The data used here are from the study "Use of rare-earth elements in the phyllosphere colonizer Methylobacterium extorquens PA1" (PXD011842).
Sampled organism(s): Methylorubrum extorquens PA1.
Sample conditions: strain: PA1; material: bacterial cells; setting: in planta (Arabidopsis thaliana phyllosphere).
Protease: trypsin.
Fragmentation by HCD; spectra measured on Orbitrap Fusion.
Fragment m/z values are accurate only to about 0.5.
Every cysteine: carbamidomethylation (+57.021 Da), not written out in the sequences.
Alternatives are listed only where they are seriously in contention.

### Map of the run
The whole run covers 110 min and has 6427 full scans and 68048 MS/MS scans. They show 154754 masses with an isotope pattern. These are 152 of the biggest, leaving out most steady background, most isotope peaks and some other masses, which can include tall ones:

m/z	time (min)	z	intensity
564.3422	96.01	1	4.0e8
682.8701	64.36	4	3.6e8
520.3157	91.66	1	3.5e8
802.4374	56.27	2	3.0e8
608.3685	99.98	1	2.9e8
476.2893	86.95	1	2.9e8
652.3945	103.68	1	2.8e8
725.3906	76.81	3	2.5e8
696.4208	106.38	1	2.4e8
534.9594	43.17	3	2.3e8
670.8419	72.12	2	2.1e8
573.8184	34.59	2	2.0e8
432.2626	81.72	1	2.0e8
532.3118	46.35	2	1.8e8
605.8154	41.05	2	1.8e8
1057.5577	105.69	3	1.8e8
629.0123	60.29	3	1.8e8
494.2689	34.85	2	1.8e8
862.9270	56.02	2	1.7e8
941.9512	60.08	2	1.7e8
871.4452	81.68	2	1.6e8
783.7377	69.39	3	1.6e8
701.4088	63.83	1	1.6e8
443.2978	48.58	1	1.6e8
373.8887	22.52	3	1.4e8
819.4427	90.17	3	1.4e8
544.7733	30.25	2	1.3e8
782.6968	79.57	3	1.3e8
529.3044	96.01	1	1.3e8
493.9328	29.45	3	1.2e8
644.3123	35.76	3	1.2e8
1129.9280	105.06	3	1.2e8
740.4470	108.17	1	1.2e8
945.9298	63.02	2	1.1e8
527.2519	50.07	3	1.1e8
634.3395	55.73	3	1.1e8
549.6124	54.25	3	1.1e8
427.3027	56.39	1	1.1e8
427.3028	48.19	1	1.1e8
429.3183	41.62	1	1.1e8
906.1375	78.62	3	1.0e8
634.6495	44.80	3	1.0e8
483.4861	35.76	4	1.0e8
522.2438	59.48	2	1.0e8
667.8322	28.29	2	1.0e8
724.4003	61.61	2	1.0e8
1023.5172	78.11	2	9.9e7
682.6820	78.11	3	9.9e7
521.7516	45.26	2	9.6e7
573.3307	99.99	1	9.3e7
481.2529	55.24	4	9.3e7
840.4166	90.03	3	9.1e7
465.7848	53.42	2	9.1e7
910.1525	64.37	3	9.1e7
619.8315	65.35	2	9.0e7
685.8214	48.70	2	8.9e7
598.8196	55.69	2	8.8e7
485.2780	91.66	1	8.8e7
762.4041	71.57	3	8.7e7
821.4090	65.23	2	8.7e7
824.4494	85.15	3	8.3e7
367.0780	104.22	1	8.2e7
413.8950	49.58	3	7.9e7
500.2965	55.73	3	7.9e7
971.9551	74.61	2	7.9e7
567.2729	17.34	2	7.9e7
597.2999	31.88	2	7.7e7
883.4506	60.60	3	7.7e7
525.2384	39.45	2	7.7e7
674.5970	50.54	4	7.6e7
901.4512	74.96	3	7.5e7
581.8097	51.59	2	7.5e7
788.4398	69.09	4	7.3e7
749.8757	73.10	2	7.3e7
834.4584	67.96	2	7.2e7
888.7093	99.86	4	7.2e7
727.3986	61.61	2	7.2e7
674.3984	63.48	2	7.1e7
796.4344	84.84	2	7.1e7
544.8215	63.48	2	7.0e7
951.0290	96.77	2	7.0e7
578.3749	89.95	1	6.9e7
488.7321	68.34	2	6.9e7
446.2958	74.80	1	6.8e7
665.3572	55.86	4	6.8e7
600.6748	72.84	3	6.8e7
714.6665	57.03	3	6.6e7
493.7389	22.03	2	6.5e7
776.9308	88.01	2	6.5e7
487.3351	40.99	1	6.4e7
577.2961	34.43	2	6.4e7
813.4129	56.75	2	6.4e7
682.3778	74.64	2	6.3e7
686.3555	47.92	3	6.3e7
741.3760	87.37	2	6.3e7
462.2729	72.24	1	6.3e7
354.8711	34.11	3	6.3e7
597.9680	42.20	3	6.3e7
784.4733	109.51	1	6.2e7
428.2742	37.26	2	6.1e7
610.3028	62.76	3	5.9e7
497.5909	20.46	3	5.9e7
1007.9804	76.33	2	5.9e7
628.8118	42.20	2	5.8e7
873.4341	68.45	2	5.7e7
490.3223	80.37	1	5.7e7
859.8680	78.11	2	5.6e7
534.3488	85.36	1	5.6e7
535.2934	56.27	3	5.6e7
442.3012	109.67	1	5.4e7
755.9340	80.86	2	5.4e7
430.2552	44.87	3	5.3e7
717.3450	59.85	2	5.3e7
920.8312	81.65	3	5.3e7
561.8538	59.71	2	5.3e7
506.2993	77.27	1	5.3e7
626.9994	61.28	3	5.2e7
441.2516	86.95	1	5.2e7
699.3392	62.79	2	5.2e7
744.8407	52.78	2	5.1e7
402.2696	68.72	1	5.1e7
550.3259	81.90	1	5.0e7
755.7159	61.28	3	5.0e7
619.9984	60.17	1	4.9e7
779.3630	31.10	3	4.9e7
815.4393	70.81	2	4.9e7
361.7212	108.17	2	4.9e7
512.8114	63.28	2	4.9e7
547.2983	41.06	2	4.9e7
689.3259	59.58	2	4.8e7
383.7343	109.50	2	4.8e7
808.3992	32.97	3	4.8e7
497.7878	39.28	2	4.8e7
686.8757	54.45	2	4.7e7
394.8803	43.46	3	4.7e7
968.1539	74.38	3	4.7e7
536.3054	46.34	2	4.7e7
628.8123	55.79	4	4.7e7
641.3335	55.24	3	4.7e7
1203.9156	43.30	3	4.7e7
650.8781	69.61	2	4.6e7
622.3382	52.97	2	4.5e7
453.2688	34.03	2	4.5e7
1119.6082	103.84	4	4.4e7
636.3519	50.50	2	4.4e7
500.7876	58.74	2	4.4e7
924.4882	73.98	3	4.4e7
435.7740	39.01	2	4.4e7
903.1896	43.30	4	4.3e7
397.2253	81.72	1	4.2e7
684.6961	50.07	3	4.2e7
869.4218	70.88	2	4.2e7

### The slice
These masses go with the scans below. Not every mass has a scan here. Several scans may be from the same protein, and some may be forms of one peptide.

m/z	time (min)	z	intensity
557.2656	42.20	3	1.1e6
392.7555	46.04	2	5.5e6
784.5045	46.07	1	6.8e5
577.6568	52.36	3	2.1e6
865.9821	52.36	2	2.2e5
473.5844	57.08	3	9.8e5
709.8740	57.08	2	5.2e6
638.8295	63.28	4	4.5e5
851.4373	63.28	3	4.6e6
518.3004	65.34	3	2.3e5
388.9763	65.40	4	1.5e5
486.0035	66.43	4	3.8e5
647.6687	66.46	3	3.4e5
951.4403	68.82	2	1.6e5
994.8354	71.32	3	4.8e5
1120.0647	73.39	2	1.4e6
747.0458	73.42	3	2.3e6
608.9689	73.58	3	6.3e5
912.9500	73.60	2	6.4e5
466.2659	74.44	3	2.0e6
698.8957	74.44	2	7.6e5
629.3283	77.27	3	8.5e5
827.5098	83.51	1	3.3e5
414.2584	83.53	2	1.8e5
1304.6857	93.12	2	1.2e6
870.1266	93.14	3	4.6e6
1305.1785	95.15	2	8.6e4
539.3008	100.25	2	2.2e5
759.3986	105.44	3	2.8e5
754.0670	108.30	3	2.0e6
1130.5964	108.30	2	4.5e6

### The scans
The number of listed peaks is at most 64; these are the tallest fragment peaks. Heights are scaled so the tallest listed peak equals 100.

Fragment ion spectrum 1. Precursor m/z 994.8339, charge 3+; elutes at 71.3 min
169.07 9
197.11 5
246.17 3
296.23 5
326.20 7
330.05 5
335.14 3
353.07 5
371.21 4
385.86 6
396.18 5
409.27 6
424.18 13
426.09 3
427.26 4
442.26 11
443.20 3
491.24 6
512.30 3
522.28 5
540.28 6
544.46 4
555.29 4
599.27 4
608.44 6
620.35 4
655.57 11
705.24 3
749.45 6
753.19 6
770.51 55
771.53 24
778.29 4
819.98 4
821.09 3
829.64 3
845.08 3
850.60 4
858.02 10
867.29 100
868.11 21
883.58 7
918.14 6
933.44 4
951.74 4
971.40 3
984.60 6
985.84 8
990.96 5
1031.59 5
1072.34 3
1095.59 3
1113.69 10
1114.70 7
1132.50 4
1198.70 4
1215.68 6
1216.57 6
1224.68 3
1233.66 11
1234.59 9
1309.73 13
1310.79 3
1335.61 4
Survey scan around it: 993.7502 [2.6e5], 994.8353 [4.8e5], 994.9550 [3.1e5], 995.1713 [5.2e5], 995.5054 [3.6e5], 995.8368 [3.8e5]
Plausible peptides: unknown

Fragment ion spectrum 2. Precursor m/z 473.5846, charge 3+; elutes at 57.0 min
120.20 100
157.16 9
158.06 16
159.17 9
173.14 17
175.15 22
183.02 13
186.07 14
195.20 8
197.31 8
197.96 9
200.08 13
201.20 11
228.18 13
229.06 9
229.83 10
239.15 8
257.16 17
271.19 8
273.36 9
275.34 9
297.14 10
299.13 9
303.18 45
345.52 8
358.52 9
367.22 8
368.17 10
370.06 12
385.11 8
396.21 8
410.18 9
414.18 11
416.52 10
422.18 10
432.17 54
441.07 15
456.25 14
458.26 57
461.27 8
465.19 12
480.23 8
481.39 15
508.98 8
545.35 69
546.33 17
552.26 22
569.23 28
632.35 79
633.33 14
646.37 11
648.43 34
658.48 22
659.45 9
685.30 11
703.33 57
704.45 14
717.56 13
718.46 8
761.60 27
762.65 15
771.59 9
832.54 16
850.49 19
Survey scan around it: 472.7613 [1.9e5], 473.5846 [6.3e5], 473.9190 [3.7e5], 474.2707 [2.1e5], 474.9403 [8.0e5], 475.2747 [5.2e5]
Plausible peptides:
  AQNAALFASIEQR (99%)
Source protein: Putative lytic murein transglycosylase (TK0001_5122, A0A2N9AWJ9, Methylorubrum extorquens)
Fragment assignments:
120.20 immonium F
157.16 y1-H2O
175.15 y1
200.08 b2
273.36 y4^2+
297.14 b3-NH3
303.18 y2
367.22 b4-H2O
368.17 b4-NH3
385.11 b4
414.18 y3-H2O
432.17 y3
456.25 b5
508.98 y9-H2O^2+
545.35 y4
546.33 y4 iso1
569.23 b6
632.35 y5
633.33 y5 iso1
703.33 y6
704.45 y6 iso1
850.49 y7

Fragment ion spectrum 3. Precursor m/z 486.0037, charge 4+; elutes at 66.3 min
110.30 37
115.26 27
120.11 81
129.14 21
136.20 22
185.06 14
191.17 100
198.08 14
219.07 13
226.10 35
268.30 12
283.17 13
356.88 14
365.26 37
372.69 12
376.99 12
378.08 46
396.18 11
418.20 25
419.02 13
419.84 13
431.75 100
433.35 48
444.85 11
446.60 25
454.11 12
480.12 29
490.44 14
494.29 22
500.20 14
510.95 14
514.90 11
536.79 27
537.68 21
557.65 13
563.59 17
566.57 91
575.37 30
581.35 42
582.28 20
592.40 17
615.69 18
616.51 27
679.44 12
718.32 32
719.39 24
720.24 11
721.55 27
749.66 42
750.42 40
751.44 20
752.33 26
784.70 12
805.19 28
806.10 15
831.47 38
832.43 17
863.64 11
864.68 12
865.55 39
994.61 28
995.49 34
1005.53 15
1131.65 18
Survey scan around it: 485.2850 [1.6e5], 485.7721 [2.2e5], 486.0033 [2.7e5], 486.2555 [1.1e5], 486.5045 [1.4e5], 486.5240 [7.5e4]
Plausible peptides:
  AFPQGPLVHYIHYGWR (99%)
Source protein: Uncharacterized protein (KEC54_25970, A0AAX3WN56, Methylorubrum extorquens)
Fragment assignments:
110.30 immonium H
120.11 immonium F
136.20 immonium Y
191.17 a2
219.07 b2
378.08 y8^3+
418.20 y3
500.20 y12^3+
566.57 y8^2+
575.37 y14^3+
581.35 y4
582.28 y4 iso1
718.32 y5
749.66 y12^2+
831.47 y6
832.43 y6 iso1
994.61 y7
1131.65 y8

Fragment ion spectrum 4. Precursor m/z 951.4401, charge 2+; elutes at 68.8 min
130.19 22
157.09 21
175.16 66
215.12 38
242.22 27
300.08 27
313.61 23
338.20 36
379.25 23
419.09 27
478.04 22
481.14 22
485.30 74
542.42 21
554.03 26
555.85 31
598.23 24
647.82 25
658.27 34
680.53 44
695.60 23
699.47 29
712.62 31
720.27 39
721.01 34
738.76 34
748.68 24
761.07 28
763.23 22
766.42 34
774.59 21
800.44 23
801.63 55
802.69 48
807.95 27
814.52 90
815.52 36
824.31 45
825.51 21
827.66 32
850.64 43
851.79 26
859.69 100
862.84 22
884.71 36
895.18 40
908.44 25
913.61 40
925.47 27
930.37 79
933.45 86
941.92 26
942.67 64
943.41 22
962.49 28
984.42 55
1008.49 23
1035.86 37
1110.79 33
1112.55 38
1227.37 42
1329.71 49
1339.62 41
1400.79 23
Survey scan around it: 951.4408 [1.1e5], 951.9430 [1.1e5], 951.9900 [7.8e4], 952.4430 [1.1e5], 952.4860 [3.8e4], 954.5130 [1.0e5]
Plausible peptides:
  IEDSQGCQAVDTLFYR (99%)
Source protein: Urea carboxylase (BK022_18525, A0A1S1NXR4, Methylorubrum extorquens)
Fragment assignments:
157.09 y1-H2O
175.16 y1
215.12 a2
338.20 y2
485.30 y3
598.23 y4
699.47 y5
814.52 y6
815.52 y6 iso1
895.18 y15^2+
913.61 y7
942.67 precursor-H2O^2+
984.42 y8
1112.55 y9
1329.71 y11
1400.79 b13-NH3

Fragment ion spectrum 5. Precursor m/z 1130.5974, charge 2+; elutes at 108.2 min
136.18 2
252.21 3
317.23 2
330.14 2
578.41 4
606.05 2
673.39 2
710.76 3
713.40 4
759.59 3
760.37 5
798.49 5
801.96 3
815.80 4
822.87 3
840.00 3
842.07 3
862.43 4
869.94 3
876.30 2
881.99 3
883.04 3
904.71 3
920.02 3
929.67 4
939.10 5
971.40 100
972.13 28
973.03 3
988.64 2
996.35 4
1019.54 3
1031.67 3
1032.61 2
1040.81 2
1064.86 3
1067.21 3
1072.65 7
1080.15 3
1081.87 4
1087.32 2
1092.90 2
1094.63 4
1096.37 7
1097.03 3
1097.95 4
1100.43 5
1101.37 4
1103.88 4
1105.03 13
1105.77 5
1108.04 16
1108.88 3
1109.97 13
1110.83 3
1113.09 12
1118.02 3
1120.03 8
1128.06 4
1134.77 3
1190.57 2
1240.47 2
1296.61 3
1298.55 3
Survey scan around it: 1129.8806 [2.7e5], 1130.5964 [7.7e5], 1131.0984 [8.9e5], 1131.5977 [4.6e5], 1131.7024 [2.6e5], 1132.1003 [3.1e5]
Plausible peptides:
  YGVPPGPLLAIWGMETGFGAVK (60%)
Source protein: Putative lytic murein transglycosylase (TK0001_5122, A0A2N9AWJ9, Methylorubrum extorquens), if the peptide is right
Fragment assignments:
317.23 y3
578.41 y6
971.40 y19^2+
996.35 y10

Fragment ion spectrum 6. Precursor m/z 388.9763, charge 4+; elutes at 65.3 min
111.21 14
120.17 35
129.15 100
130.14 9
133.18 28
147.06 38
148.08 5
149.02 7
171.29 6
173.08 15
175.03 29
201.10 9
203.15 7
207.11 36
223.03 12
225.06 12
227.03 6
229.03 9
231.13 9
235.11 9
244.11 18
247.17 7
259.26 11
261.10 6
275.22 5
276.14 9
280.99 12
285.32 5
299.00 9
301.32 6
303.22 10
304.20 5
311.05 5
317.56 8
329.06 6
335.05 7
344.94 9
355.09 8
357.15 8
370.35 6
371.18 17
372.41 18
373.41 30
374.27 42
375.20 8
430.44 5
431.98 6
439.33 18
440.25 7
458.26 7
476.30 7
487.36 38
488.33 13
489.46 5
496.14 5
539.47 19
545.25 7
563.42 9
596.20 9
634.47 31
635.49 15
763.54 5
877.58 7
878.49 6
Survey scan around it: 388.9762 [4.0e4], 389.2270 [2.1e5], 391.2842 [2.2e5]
Plausible peptides:
  SFKLSLDQFLAKR (99%)
Source protein: Putative lytic murein transglycosylase (TK0001_5122, A0A2N9AWJ9, Methylorubrum extorquens)
Fragment assignments:
120.17 immonium F
175.03 y1
207.11 a2
235.11 b2
244.11 y4^2+
303.22 y2
374.27 y3
375.20 y3 iso1
439.33 y7^2+
458.26 b4-H2O
476.30 b4
487.36 y4
488.33 y4 iso1
539.47 y9^2+
545.25 b5-H2O
563.42 b5
596.20 y10^2+
634.47 y5
635.49 y5 iso1
877.58 y7

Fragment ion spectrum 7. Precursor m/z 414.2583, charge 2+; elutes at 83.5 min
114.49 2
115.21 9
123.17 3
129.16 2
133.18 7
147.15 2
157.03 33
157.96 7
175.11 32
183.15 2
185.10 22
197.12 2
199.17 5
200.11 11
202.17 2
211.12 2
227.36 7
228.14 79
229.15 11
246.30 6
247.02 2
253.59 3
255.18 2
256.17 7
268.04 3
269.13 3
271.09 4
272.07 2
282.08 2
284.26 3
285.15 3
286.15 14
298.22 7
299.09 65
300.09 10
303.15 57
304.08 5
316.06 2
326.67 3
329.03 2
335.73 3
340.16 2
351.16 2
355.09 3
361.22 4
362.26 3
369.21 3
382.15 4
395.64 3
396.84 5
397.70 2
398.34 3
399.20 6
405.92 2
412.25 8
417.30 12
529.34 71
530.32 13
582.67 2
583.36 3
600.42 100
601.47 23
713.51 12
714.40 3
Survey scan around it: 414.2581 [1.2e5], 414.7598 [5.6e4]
Plausible peptides:
  [+43.0058]-AIALLGAR (85%)
Source protein: Putative lytic murein transglycosylase (TK0001_5122, A0A2N9AWJ9, Methylorubrum extorquens)
Fragment assignments:
157.03 y1-H2O
175.11 y1
200.11 a2
228.14 b2
246.30 y2
271.09 a3
286.15 y3-NH3
299.09 b3
303.15 y3
399.20 y4-NH3
412.25 b4
529.34 y5
530.32 y5 iso1
583.36 y6-NH3
600.42 y6
601.47 y6 iso1
713.51 y7
714.40 y7 iso1

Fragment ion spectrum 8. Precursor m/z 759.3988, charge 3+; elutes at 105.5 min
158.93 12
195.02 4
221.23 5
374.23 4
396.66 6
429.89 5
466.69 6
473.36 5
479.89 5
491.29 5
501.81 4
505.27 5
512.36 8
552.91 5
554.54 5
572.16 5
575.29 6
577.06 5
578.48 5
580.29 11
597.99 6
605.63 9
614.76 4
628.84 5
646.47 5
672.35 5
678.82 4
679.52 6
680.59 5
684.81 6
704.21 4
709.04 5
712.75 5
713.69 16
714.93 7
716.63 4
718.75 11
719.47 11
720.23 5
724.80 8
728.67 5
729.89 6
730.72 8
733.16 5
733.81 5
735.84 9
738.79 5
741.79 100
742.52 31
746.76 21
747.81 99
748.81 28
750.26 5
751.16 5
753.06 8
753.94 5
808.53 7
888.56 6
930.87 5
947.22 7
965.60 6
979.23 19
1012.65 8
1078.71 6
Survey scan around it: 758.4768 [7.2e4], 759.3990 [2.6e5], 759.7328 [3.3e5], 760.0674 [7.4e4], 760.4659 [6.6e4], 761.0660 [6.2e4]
Plausible peptides:
  YGVPPGPLLAIWGM[+15.9949]ETGFGAVK (99%)
Source protein: Putative lytic murein transglycosylase (TK0001_5122, A0A2N9AWJ9, Methylorubrum extorquens)
Fragment assignments:
221.23 b2
374.23 y4
578.48 y6
679.52 y7
808.53 y8
965.60 b10
979.23 y19^2+
1012.65 y10
1078.71 b11

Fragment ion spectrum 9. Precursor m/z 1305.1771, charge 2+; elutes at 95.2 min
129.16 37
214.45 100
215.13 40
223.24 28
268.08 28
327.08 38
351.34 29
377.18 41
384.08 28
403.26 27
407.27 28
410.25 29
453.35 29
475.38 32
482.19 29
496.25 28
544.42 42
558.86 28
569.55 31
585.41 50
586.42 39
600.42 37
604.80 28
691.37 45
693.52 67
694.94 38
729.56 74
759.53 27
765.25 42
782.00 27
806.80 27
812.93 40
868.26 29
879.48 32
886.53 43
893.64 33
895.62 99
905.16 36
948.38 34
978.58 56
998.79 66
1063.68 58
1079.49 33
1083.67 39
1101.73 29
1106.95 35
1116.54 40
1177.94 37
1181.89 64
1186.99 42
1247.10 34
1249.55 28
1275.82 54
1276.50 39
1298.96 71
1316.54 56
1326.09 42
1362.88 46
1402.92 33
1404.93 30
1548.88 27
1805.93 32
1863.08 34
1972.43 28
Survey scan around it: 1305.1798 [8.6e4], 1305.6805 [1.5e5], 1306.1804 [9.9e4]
Plausible peptides:
  NVLTYGVGGSLDSAPVALN[+0.9840]STANFLK (55%)
  NVLTYGVGGSLDSAPVALNSTAN[+0.9840]FLK (30%)
Positional isomers that this scan does not fully resolve.
Source protein: Putative lytic murein transglycosylase (TK0001_5122, A0A2N9AWJ9, Methylorubrum extorquens)
Fragment assignments under the best match:
129.16 y1-H2O
214.45 b2
327.08 b3
407.27 y3
410.25 b4-H2O
693.52 y6
729.56 b7-H2O
895.62 y8
948.38 b10
1079.49 y10
1275.82 y12
1548.88 y15
1805.93 y18
1863.08 y19

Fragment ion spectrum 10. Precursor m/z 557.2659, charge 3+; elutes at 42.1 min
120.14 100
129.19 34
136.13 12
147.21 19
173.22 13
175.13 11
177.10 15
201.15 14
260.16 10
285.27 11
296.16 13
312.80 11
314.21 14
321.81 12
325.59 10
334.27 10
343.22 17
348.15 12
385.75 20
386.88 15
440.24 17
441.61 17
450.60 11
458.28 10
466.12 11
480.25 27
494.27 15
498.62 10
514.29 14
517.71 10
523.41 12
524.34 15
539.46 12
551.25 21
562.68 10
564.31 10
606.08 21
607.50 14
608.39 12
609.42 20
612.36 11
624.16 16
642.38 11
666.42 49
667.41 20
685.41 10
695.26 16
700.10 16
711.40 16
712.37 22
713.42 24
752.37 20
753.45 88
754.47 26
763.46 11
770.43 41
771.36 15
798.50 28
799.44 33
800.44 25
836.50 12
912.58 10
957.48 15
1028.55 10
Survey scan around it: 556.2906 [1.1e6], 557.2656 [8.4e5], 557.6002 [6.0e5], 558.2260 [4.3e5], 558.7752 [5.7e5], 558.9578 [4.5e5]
Plausible peptides:
  EGRDPSAGFSGEGYLK (99%)
Source protein: Uncharacterized protein (KEC54_25970, A0AAX3WN56, Methylorubrum extorquens)
Fragment assignments:
120.14 immonium F
129.19 y1-H2O
136.13 immonium Y
147.21 y1
260.16 y2
321.81 b6^2+
343.22 b3
385.75 b8^2+
440.24 b4-H2O
458.28 b4
480.25 y4
609.42 y5
642.38 b6
666.42 y6
667.41 y6 iso1
685.41 a7
713.42 b7
752.37 b8-H2O
753.45 y7
754.47 y7 iso1
770.43 b8
771.36 b8 iso1
957.48 y9
1028.55 y10

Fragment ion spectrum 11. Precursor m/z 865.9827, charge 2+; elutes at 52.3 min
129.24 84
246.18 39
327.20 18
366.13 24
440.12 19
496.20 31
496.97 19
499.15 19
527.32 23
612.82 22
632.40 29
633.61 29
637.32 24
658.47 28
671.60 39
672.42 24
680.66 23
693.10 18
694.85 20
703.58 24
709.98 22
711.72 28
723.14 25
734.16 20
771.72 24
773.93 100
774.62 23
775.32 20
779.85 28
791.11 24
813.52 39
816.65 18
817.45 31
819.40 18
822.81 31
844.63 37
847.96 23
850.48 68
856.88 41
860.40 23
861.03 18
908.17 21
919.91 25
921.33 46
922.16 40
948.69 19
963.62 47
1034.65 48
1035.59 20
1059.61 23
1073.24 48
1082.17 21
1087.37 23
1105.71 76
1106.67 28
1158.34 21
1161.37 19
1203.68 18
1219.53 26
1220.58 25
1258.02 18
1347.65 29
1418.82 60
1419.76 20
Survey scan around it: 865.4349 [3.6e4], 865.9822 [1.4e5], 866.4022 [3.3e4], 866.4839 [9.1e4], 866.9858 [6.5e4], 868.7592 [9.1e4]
Against scan 2, this peptide measures about 312.22 Da heavier. Shared peaks include that scan's y5, y6 and y7.
Plausible peptides:
  ALKAQNAALFASIEQR (99%)
Source protein: Putative lytic murein transglycosylase (TK0001_5122, A0A2N9AWJ9, Methylorubrum extorquens)
Fragment assignments:
527.32 y4-H2O
632.40 y5
703.58 y6
709.98 y13^2+
773.93 y14^2+
850.48 y7
856.88 precursor-H2O^2+
963.62 y8
1034.65 y9
1035.59 y9 iso1
1105.71 y10
1106.67 y10 iso1
1347.65 y12
1418.82 y13
1419.76 y13 iso1

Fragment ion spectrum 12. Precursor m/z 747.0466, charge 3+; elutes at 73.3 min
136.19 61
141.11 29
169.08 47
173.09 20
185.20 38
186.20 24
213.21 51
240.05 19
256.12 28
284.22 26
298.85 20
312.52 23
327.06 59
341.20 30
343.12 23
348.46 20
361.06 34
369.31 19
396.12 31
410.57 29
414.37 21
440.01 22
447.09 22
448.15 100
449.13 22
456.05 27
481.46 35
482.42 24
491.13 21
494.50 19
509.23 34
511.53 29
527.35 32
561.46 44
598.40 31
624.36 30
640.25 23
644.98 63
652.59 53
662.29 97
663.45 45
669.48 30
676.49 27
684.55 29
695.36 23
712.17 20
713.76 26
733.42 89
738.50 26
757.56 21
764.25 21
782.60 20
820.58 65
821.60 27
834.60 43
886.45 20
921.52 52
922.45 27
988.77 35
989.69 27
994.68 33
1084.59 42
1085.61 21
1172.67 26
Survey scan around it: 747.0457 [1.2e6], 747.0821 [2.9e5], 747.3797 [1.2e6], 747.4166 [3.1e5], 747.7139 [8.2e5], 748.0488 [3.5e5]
Plausible peptides:
  ASPASLAALANTSYSTATISADR (99%)
Source protein: Putative lytic murein transglycosylase (TK0001_5122, A0A2N9AWJ9, Methylorubrum extorquens)
Fragment assignments:
136.19 immonium Y
141.11 b2-H2O
256.12 b3
327.06 b4
361.06 y3
414.37 b5
448.15 y4
449.13 y4 iso1
527.35 b6
561.46 y5
598.40 b7
662.29 y6
663.45 y6 iso1
669.48 b8
733.42 y7
782.60 b9
834.60 y8
921.52 y9
922.45 y9 iso1
1084.59 y10
1085.61 y10 iso1

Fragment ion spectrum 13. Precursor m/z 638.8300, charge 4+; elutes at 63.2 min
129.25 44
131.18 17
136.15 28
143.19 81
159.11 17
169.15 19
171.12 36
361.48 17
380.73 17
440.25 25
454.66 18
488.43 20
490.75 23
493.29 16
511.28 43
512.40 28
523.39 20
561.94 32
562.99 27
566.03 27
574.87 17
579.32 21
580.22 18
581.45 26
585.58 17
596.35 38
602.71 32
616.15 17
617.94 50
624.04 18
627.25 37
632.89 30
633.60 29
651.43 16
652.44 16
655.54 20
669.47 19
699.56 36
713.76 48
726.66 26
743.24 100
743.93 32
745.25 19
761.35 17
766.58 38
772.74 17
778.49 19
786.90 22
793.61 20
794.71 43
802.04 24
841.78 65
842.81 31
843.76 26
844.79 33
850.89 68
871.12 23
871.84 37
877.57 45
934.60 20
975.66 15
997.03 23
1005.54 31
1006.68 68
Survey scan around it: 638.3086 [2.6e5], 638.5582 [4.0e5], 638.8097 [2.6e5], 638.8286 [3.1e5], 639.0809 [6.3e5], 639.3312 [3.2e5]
Plausible peptides:
  ASPASLAALANTSYSTATISADRGQK (99%)
Source protein: Putative lytic murein transglycosylase (TK0001_5122, A0A2N9AWJ9, Methylorubrum extorquens)
Fragment assignments:
131.18 a2
136.15 immonium Y
159.11 b2
488.43 y4 or y9^2+
617.94 y12^2+
669.47 b8
699.56 y13^2+
713.76 y21^3+
743.24 y14^2+
761.35 y7
766.58 y23^3+
793.61 y15^2+
850.89 y16^2+
975.66 y9 or b21^2+

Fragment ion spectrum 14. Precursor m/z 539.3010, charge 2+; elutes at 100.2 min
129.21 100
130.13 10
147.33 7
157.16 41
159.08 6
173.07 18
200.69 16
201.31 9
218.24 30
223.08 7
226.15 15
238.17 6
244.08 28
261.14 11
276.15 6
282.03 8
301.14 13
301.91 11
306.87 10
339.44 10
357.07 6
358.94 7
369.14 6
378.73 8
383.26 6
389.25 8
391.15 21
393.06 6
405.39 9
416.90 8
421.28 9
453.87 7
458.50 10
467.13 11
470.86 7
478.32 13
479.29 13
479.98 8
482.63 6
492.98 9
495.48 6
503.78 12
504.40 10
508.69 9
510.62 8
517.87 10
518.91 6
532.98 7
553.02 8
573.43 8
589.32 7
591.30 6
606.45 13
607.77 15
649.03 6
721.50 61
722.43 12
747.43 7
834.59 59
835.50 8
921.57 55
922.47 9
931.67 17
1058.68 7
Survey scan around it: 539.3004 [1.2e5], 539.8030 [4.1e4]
Plausible peptides:
  [+43.0058]-LSLDQFLAK (85%)
Source protein: Putative lytic murein transglycosylase (TK0001_5122, A0A2N9AWJ9, Methylorubrum extorquens)
Fragment assignments:
129.21 a1
147.33 y1
157.16 b1
218.24 y2
226.15 b2-H2O
244.08 b2
478.32 y4
589.32 y5-NH3
606.45 y5
721.50 y6
722.43 y6 iso1
747.43 b6
834.59 y7
835.50 y7 iso1
921.57 y8
922.47 y8 iso1
931.67 b8

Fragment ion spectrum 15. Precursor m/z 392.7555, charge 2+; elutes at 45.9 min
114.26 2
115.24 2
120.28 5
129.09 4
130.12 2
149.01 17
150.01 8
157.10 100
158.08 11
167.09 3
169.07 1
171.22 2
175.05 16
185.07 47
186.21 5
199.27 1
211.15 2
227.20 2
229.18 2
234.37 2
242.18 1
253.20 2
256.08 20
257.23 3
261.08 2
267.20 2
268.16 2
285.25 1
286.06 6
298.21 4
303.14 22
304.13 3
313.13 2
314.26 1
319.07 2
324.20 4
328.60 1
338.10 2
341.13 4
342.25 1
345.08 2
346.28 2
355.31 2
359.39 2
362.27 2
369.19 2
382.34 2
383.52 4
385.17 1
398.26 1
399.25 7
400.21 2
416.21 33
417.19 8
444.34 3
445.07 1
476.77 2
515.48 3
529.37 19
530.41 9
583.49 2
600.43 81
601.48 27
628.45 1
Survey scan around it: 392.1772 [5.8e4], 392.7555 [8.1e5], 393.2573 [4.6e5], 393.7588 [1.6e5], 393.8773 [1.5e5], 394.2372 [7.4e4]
Relative to scan 7, the neutral mass is about 43.01 Da lighter. Recurring here: scan 7's y1, y3, y5 and y6. Moved by the same mass: scan 7's b2 to 185.07, b3 to 256.08, b4 to 369.19.
Plausible peptides:
  AIALLGAR (99%)
Source protein: Putative lytic murein transglycosylase (TK0001_5122, A0A2N9AWJ9, Methylorubrum extorquens)
Fragment assignments:
157.10 a2
167.09 b2-H2O
175.05 y1
185.07 b2
229.18 y2-NH3
256.08 b3
286.06 y3-NH3
303.14 y3
369.19 b4
399.25 y4-NH3
400.21 y4-NH3 iso1
416.21 y4
417.19 y4 iso1
529.37 y5
600.43 y6
601.48 y6 iso1

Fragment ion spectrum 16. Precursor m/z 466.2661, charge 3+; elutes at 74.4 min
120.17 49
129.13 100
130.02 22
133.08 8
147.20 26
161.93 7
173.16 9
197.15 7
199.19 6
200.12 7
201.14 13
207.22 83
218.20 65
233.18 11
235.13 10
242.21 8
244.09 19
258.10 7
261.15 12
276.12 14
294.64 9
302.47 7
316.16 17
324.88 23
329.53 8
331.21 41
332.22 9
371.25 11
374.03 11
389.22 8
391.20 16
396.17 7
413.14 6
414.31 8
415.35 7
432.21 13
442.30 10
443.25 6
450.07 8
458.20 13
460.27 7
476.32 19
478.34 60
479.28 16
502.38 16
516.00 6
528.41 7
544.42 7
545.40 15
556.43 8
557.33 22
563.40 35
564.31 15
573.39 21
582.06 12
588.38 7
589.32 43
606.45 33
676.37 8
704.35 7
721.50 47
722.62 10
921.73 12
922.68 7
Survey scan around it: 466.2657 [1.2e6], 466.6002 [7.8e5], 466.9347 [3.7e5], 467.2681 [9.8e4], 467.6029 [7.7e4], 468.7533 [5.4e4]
Against scan 6, the neutral mass is about 156.10 Da lighter. Shared peaks include that scan's b2, b4 and b5. Shifted by that mass: that scan's y2 to 147.20 (y1 here), y3 to 218.20 (y2 here), y4 to 331.21 (y3 here), y5 to 478.34 (y4 here), y7 to 721.50 (y6 here).
Plausible peptides:
  SFKLSLDQFLAK (99%)
Source protein: Putative lytic murein transglycosylase (TK0001_5122, A0A2N9AWJ9, Methylorubrum extorquens)
Fragment assignments:
120.17 immonium F
129.13 y1-H2O
147.20 y1
200.12 y2-H2O
201.14 y2-NH3
207.22 a2
218.20 y2
235.13 b2
331.21 y3
476.32 b4
478.34 y4
479.28 y4 iso1
545.40 b5-H2O
563.40 b5
564.31 b5 iso1
582.06 y10^2+
588.38 y5-H2O
606.45 y5
676.37 b6
721.50 y6
722.62 y6 iso1

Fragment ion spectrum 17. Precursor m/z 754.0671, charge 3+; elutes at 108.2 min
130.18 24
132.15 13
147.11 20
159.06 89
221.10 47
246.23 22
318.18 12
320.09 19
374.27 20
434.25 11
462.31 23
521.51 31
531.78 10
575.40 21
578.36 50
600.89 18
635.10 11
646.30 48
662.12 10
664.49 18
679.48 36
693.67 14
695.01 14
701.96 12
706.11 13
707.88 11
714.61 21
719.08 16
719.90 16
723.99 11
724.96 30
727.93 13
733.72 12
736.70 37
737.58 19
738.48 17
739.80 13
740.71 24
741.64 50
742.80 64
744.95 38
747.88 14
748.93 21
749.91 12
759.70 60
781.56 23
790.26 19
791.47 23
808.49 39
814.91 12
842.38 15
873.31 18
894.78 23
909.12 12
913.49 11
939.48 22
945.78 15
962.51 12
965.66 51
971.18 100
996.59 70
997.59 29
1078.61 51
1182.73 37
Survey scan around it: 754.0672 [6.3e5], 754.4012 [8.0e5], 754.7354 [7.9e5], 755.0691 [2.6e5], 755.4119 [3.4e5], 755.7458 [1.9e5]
Compared with scan 8, this peptide measures about 16.00 Da lighter. Recurring here: that scan's b2, b10, b11, y4, y6, y7 and y8. Moved by the same mass, divided by the ion's charge: that scan's y10 to 996.59, y19^2+ to 971.18.
Plausible peptides:
  YGVPPGPLLAIWGMETGFGAVK (99%)
Source protein: Putative lytic murein transglycosylase (TK0001_5122, A0A2N9AWJ9, Methylorubrum extorquens)
Fragment assignments:
130.18 y1-NH3
147.11 y1
159.06 immonium W
221.10 b2
246.23 y2
320.09 b3
374.27 y4
521.51 y5
578.36 y6
679.48 y7
740.71 y14^2+
781.56 b8
791.47 b15^2+ or y8-NH3
808.49 y8
842.38 b16^2+
894.78 b9
939.48 y9
965.66 b10
971.18 y19^2+
996.59 y10
997.59 y10 iso1
1078.61 b11
1182.73 y11

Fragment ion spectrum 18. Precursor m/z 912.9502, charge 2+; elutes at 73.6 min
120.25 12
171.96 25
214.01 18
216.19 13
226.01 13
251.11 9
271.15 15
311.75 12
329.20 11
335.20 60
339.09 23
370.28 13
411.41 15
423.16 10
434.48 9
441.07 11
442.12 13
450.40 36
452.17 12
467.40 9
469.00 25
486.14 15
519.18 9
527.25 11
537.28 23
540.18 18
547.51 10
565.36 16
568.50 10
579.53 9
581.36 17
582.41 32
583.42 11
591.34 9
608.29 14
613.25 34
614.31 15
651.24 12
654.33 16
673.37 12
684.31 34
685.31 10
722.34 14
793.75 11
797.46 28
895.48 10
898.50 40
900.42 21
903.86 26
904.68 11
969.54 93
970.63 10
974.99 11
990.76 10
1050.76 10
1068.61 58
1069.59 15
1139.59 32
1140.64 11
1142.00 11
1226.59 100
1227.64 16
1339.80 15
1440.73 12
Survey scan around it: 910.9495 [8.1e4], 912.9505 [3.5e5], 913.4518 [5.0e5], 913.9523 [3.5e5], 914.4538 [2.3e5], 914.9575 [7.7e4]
Plausible peptides:
  GNVNTLSAVATLAYDCR (99%)
Source protein: Putative lytic murein transglycosylase (TK0001_5122, A0A2N9AWJ9, Methylorubrum extorquens)
Fragment assignments:
271.15 b3
335.20 y2
450.40 y3
486.14 b5
581.36 b6-H2O
582.41 b6-NH3
583.42 b6-NH3 iso1
613.25 y4
614.31 y4 iso1
684.31 y5
685.31 y5 iso1
797.46 y6
898.50 y7
903.86 precursor-H2O^2+
969.54 y8
970.63 y8 iso1
1068.61 y9
1069.59 y9 iso1
1139.59 y10
1140.64 y10 iso1
1226.59 y11
1227.64 y11 iso1
1339.80 y12
1440.73 y13

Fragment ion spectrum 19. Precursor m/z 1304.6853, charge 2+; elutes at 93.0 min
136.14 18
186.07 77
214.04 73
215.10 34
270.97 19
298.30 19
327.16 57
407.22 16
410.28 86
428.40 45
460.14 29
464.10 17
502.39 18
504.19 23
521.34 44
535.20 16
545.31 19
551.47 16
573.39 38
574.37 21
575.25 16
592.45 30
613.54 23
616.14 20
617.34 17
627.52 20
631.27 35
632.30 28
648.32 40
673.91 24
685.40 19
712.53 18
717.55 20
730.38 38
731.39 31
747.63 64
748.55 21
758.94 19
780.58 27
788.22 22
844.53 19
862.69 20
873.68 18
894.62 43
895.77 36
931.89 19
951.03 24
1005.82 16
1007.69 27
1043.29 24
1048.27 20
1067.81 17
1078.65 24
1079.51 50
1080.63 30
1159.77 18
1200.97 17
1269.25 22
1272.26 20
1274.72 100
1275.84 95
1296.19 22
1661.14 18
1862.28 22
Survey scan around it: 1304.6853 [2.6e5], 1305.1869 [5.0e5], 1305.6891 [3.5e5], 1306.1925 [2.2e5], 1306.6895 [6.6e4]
Plausible peptides:
  NVLTYGVGGSLDSAPVALNSTANFLK (99%)
Source protein: Putative lytic murein transglycosylase (TK0001_5122, A0A2N9AWJ9, Methylorubrum extorquens)
Fragment assignments:
136.14 immonium Y
186.07 a2
214.04 b2
327.16 b3
407.22 y3
410.28 b4-H2O
428.40 b4
521.34 y4
573.39 b5-H2O
592.45 y5
631.27 b6-NH3
648.32 b6
730.38 b7-NH3
747.63 b7
748.55 b7 iso1
780.58 y7
844.53 b9-NH3
894.62 y8
931.89 y19^2+
1007.69 y9
1078.65 y10
1159.77 b12-NH3 or y11-H2O
1274.72 y12
1275.84 y12 iso1
1661.14 y16
1862.28 y19

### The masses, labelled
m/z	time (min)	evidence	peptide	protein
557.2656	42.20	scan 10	EGRDPSAGFSGEGYLK	Uncharacterized protein (A0AAX3WN56)
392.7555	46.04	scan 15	AIALLGAR	Putative lytic murein transglycosylase (A0A2N9AWJ9)
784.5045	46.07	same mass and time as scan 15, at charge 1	AIALLGAR	Putative lytic murein transglycosylase (A0A2N9AWJ9)
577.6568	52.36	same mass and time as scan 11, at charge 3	ALKAQNAALFASIEQR	Putative lytic murein transglycosylase (A0A2N9AWJ9)
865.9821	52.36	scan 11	ALKAQNAALFASIEQR	Putative lytic murein transglycosylase (A0A2N9AWJ9)
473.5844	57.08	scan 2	AQNAALFASIEQR	Putative lytic murein transglycosylase (A0A2N9AWJ9)
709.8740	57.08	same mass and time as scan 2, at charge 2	AQNAALFASIEQR	Putative lytic murein transglycosylase (A0A2N9AWJ9)
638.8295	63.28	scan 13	ASPASLAALANTSYSTATISADRGQK	Putative lytic murein transglycosylase (A0A2N9AWJ9)
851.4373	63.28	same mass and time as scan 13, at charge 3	ASPASLAALANTSYSTATISADRGQK	Putative lytic murein transglycosylase (A0A2N9AWJ9)
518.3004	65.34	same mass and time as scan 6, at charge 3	SFKLSLDQFLAKR	Putative lytic murein transglycosylase (A0A2N9AWJ9)
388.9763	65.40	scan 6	SFKLSLDQFLAKR	Putative lytic murein transglycosylase (A0A2N9AWJ9)
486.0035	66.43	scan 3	AFPQGPLVHYIHYGWR	Uncharacterized protein (A0AAX3WN56)
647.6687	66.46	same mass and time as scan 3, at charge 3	AFPQGPLVHYIHYGWR	Uncharacterized protein (A0AAX3WN56)
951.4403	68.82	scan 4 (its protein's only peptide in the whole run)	IEDSQGCQAVDTLFYR	Urea carboxylase (A0A1S1NXR4) (rests on one peptide)
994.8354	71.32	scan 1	no label	-
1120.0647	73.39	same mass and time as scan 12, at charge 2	ASPASLAALANTSYSTATISADR	Putative lytic murein transglycosylase (A0A2N9AWJ9)
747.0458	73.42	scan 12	ASPASLAALANTSYSTATISADR	Putative lytic murein transglycosylase (A0A2N9AWJ9)
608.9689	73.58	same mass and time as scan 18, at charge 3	GNVNTLSAVATLAYDCR	Putative lytic murein transglycosylase (A0A2N9AWJ9)
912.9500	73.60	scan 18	GNVNTLSAVATLAYDCR	Putative lytic murein transglycosylase (A0A2N9AWJ9)
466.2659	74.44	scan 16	SFKLSLDQFLAK	Putative lytic murein transglycosylase (A0A2N9AWJ9)
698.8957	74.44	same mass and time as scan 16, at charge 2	SFKLSLDQFLAK	Putative lytic murein transglycosylase (A0A2N9AWJ9)
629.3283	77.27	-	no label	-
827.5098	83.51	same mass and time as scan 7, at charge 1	[+43.0058]-AIALLGAR	Putative lytic murein transglycosylase (A0A2N9AWJ9)
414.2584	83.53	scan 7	[+43.0058]-AIALLGAR	Putative lytic murein transglycosylase (A0A2N9AWJ9)
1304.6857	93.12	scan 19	NVLTYGVGGSLDSAPVALNSTANFLK	Putative lytic murein transglycosylase (A0A2N9AWJ9)
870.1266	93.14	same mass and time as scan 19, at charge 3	NVLTYGVGGSLDSAPVALNSTANFLK	Putative lytic murein transglycosylase (A0A2N9AWJ9)
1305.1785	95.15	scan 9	NVLTYGVGGSLDSAPVALN[+0.9840]STANFLK (site uncertain)	Putative lytic murein transglycosylase (A0A2N9AWJ9)
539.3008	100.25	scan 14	[+43.0058]-LSLDQFLAK	Putative lytic murein transglycosylase (A0A2N9AWJ9)
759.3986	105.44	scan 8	YGVPPGPLLAIWGM[+15.9949]ETGFGAVK	Putative lytic murein transglycosylase (A0A2N9AWJ9)
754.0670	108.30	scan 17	YGVPPGPLLAIWGMETGFGAVK	Putative lytic murein transglycosylase (A0A2N9AWJ9)
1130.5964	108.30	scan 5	YGVPPGPLLAIWGMETGFGAVK (uncertain)	Putative lytic murein transglycosylase (A0A2N9AWJ9), if the peptide is right

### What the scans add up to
- Scans 2, 6, 7, 8, 9, 11, 12, 13, 14, 15, 16, 17, 18 and 19: 11 peptides of Putative lytic murein transglycosylase (TK0001_5122, A0A2N9AWJ9, Methylorubrum extorquens). These scans cover residues 52-90, 101-155, 197-222 and 254-261 of its 265 residues. Scan 5 may belong here too.
- Scans 3 and 10: 2 peptides of Uncharacterized protein (KEC54_25970, A0AAX3WN56, Methylorubrum extorquens). These scans cover residues 47-78 of its 137 residues.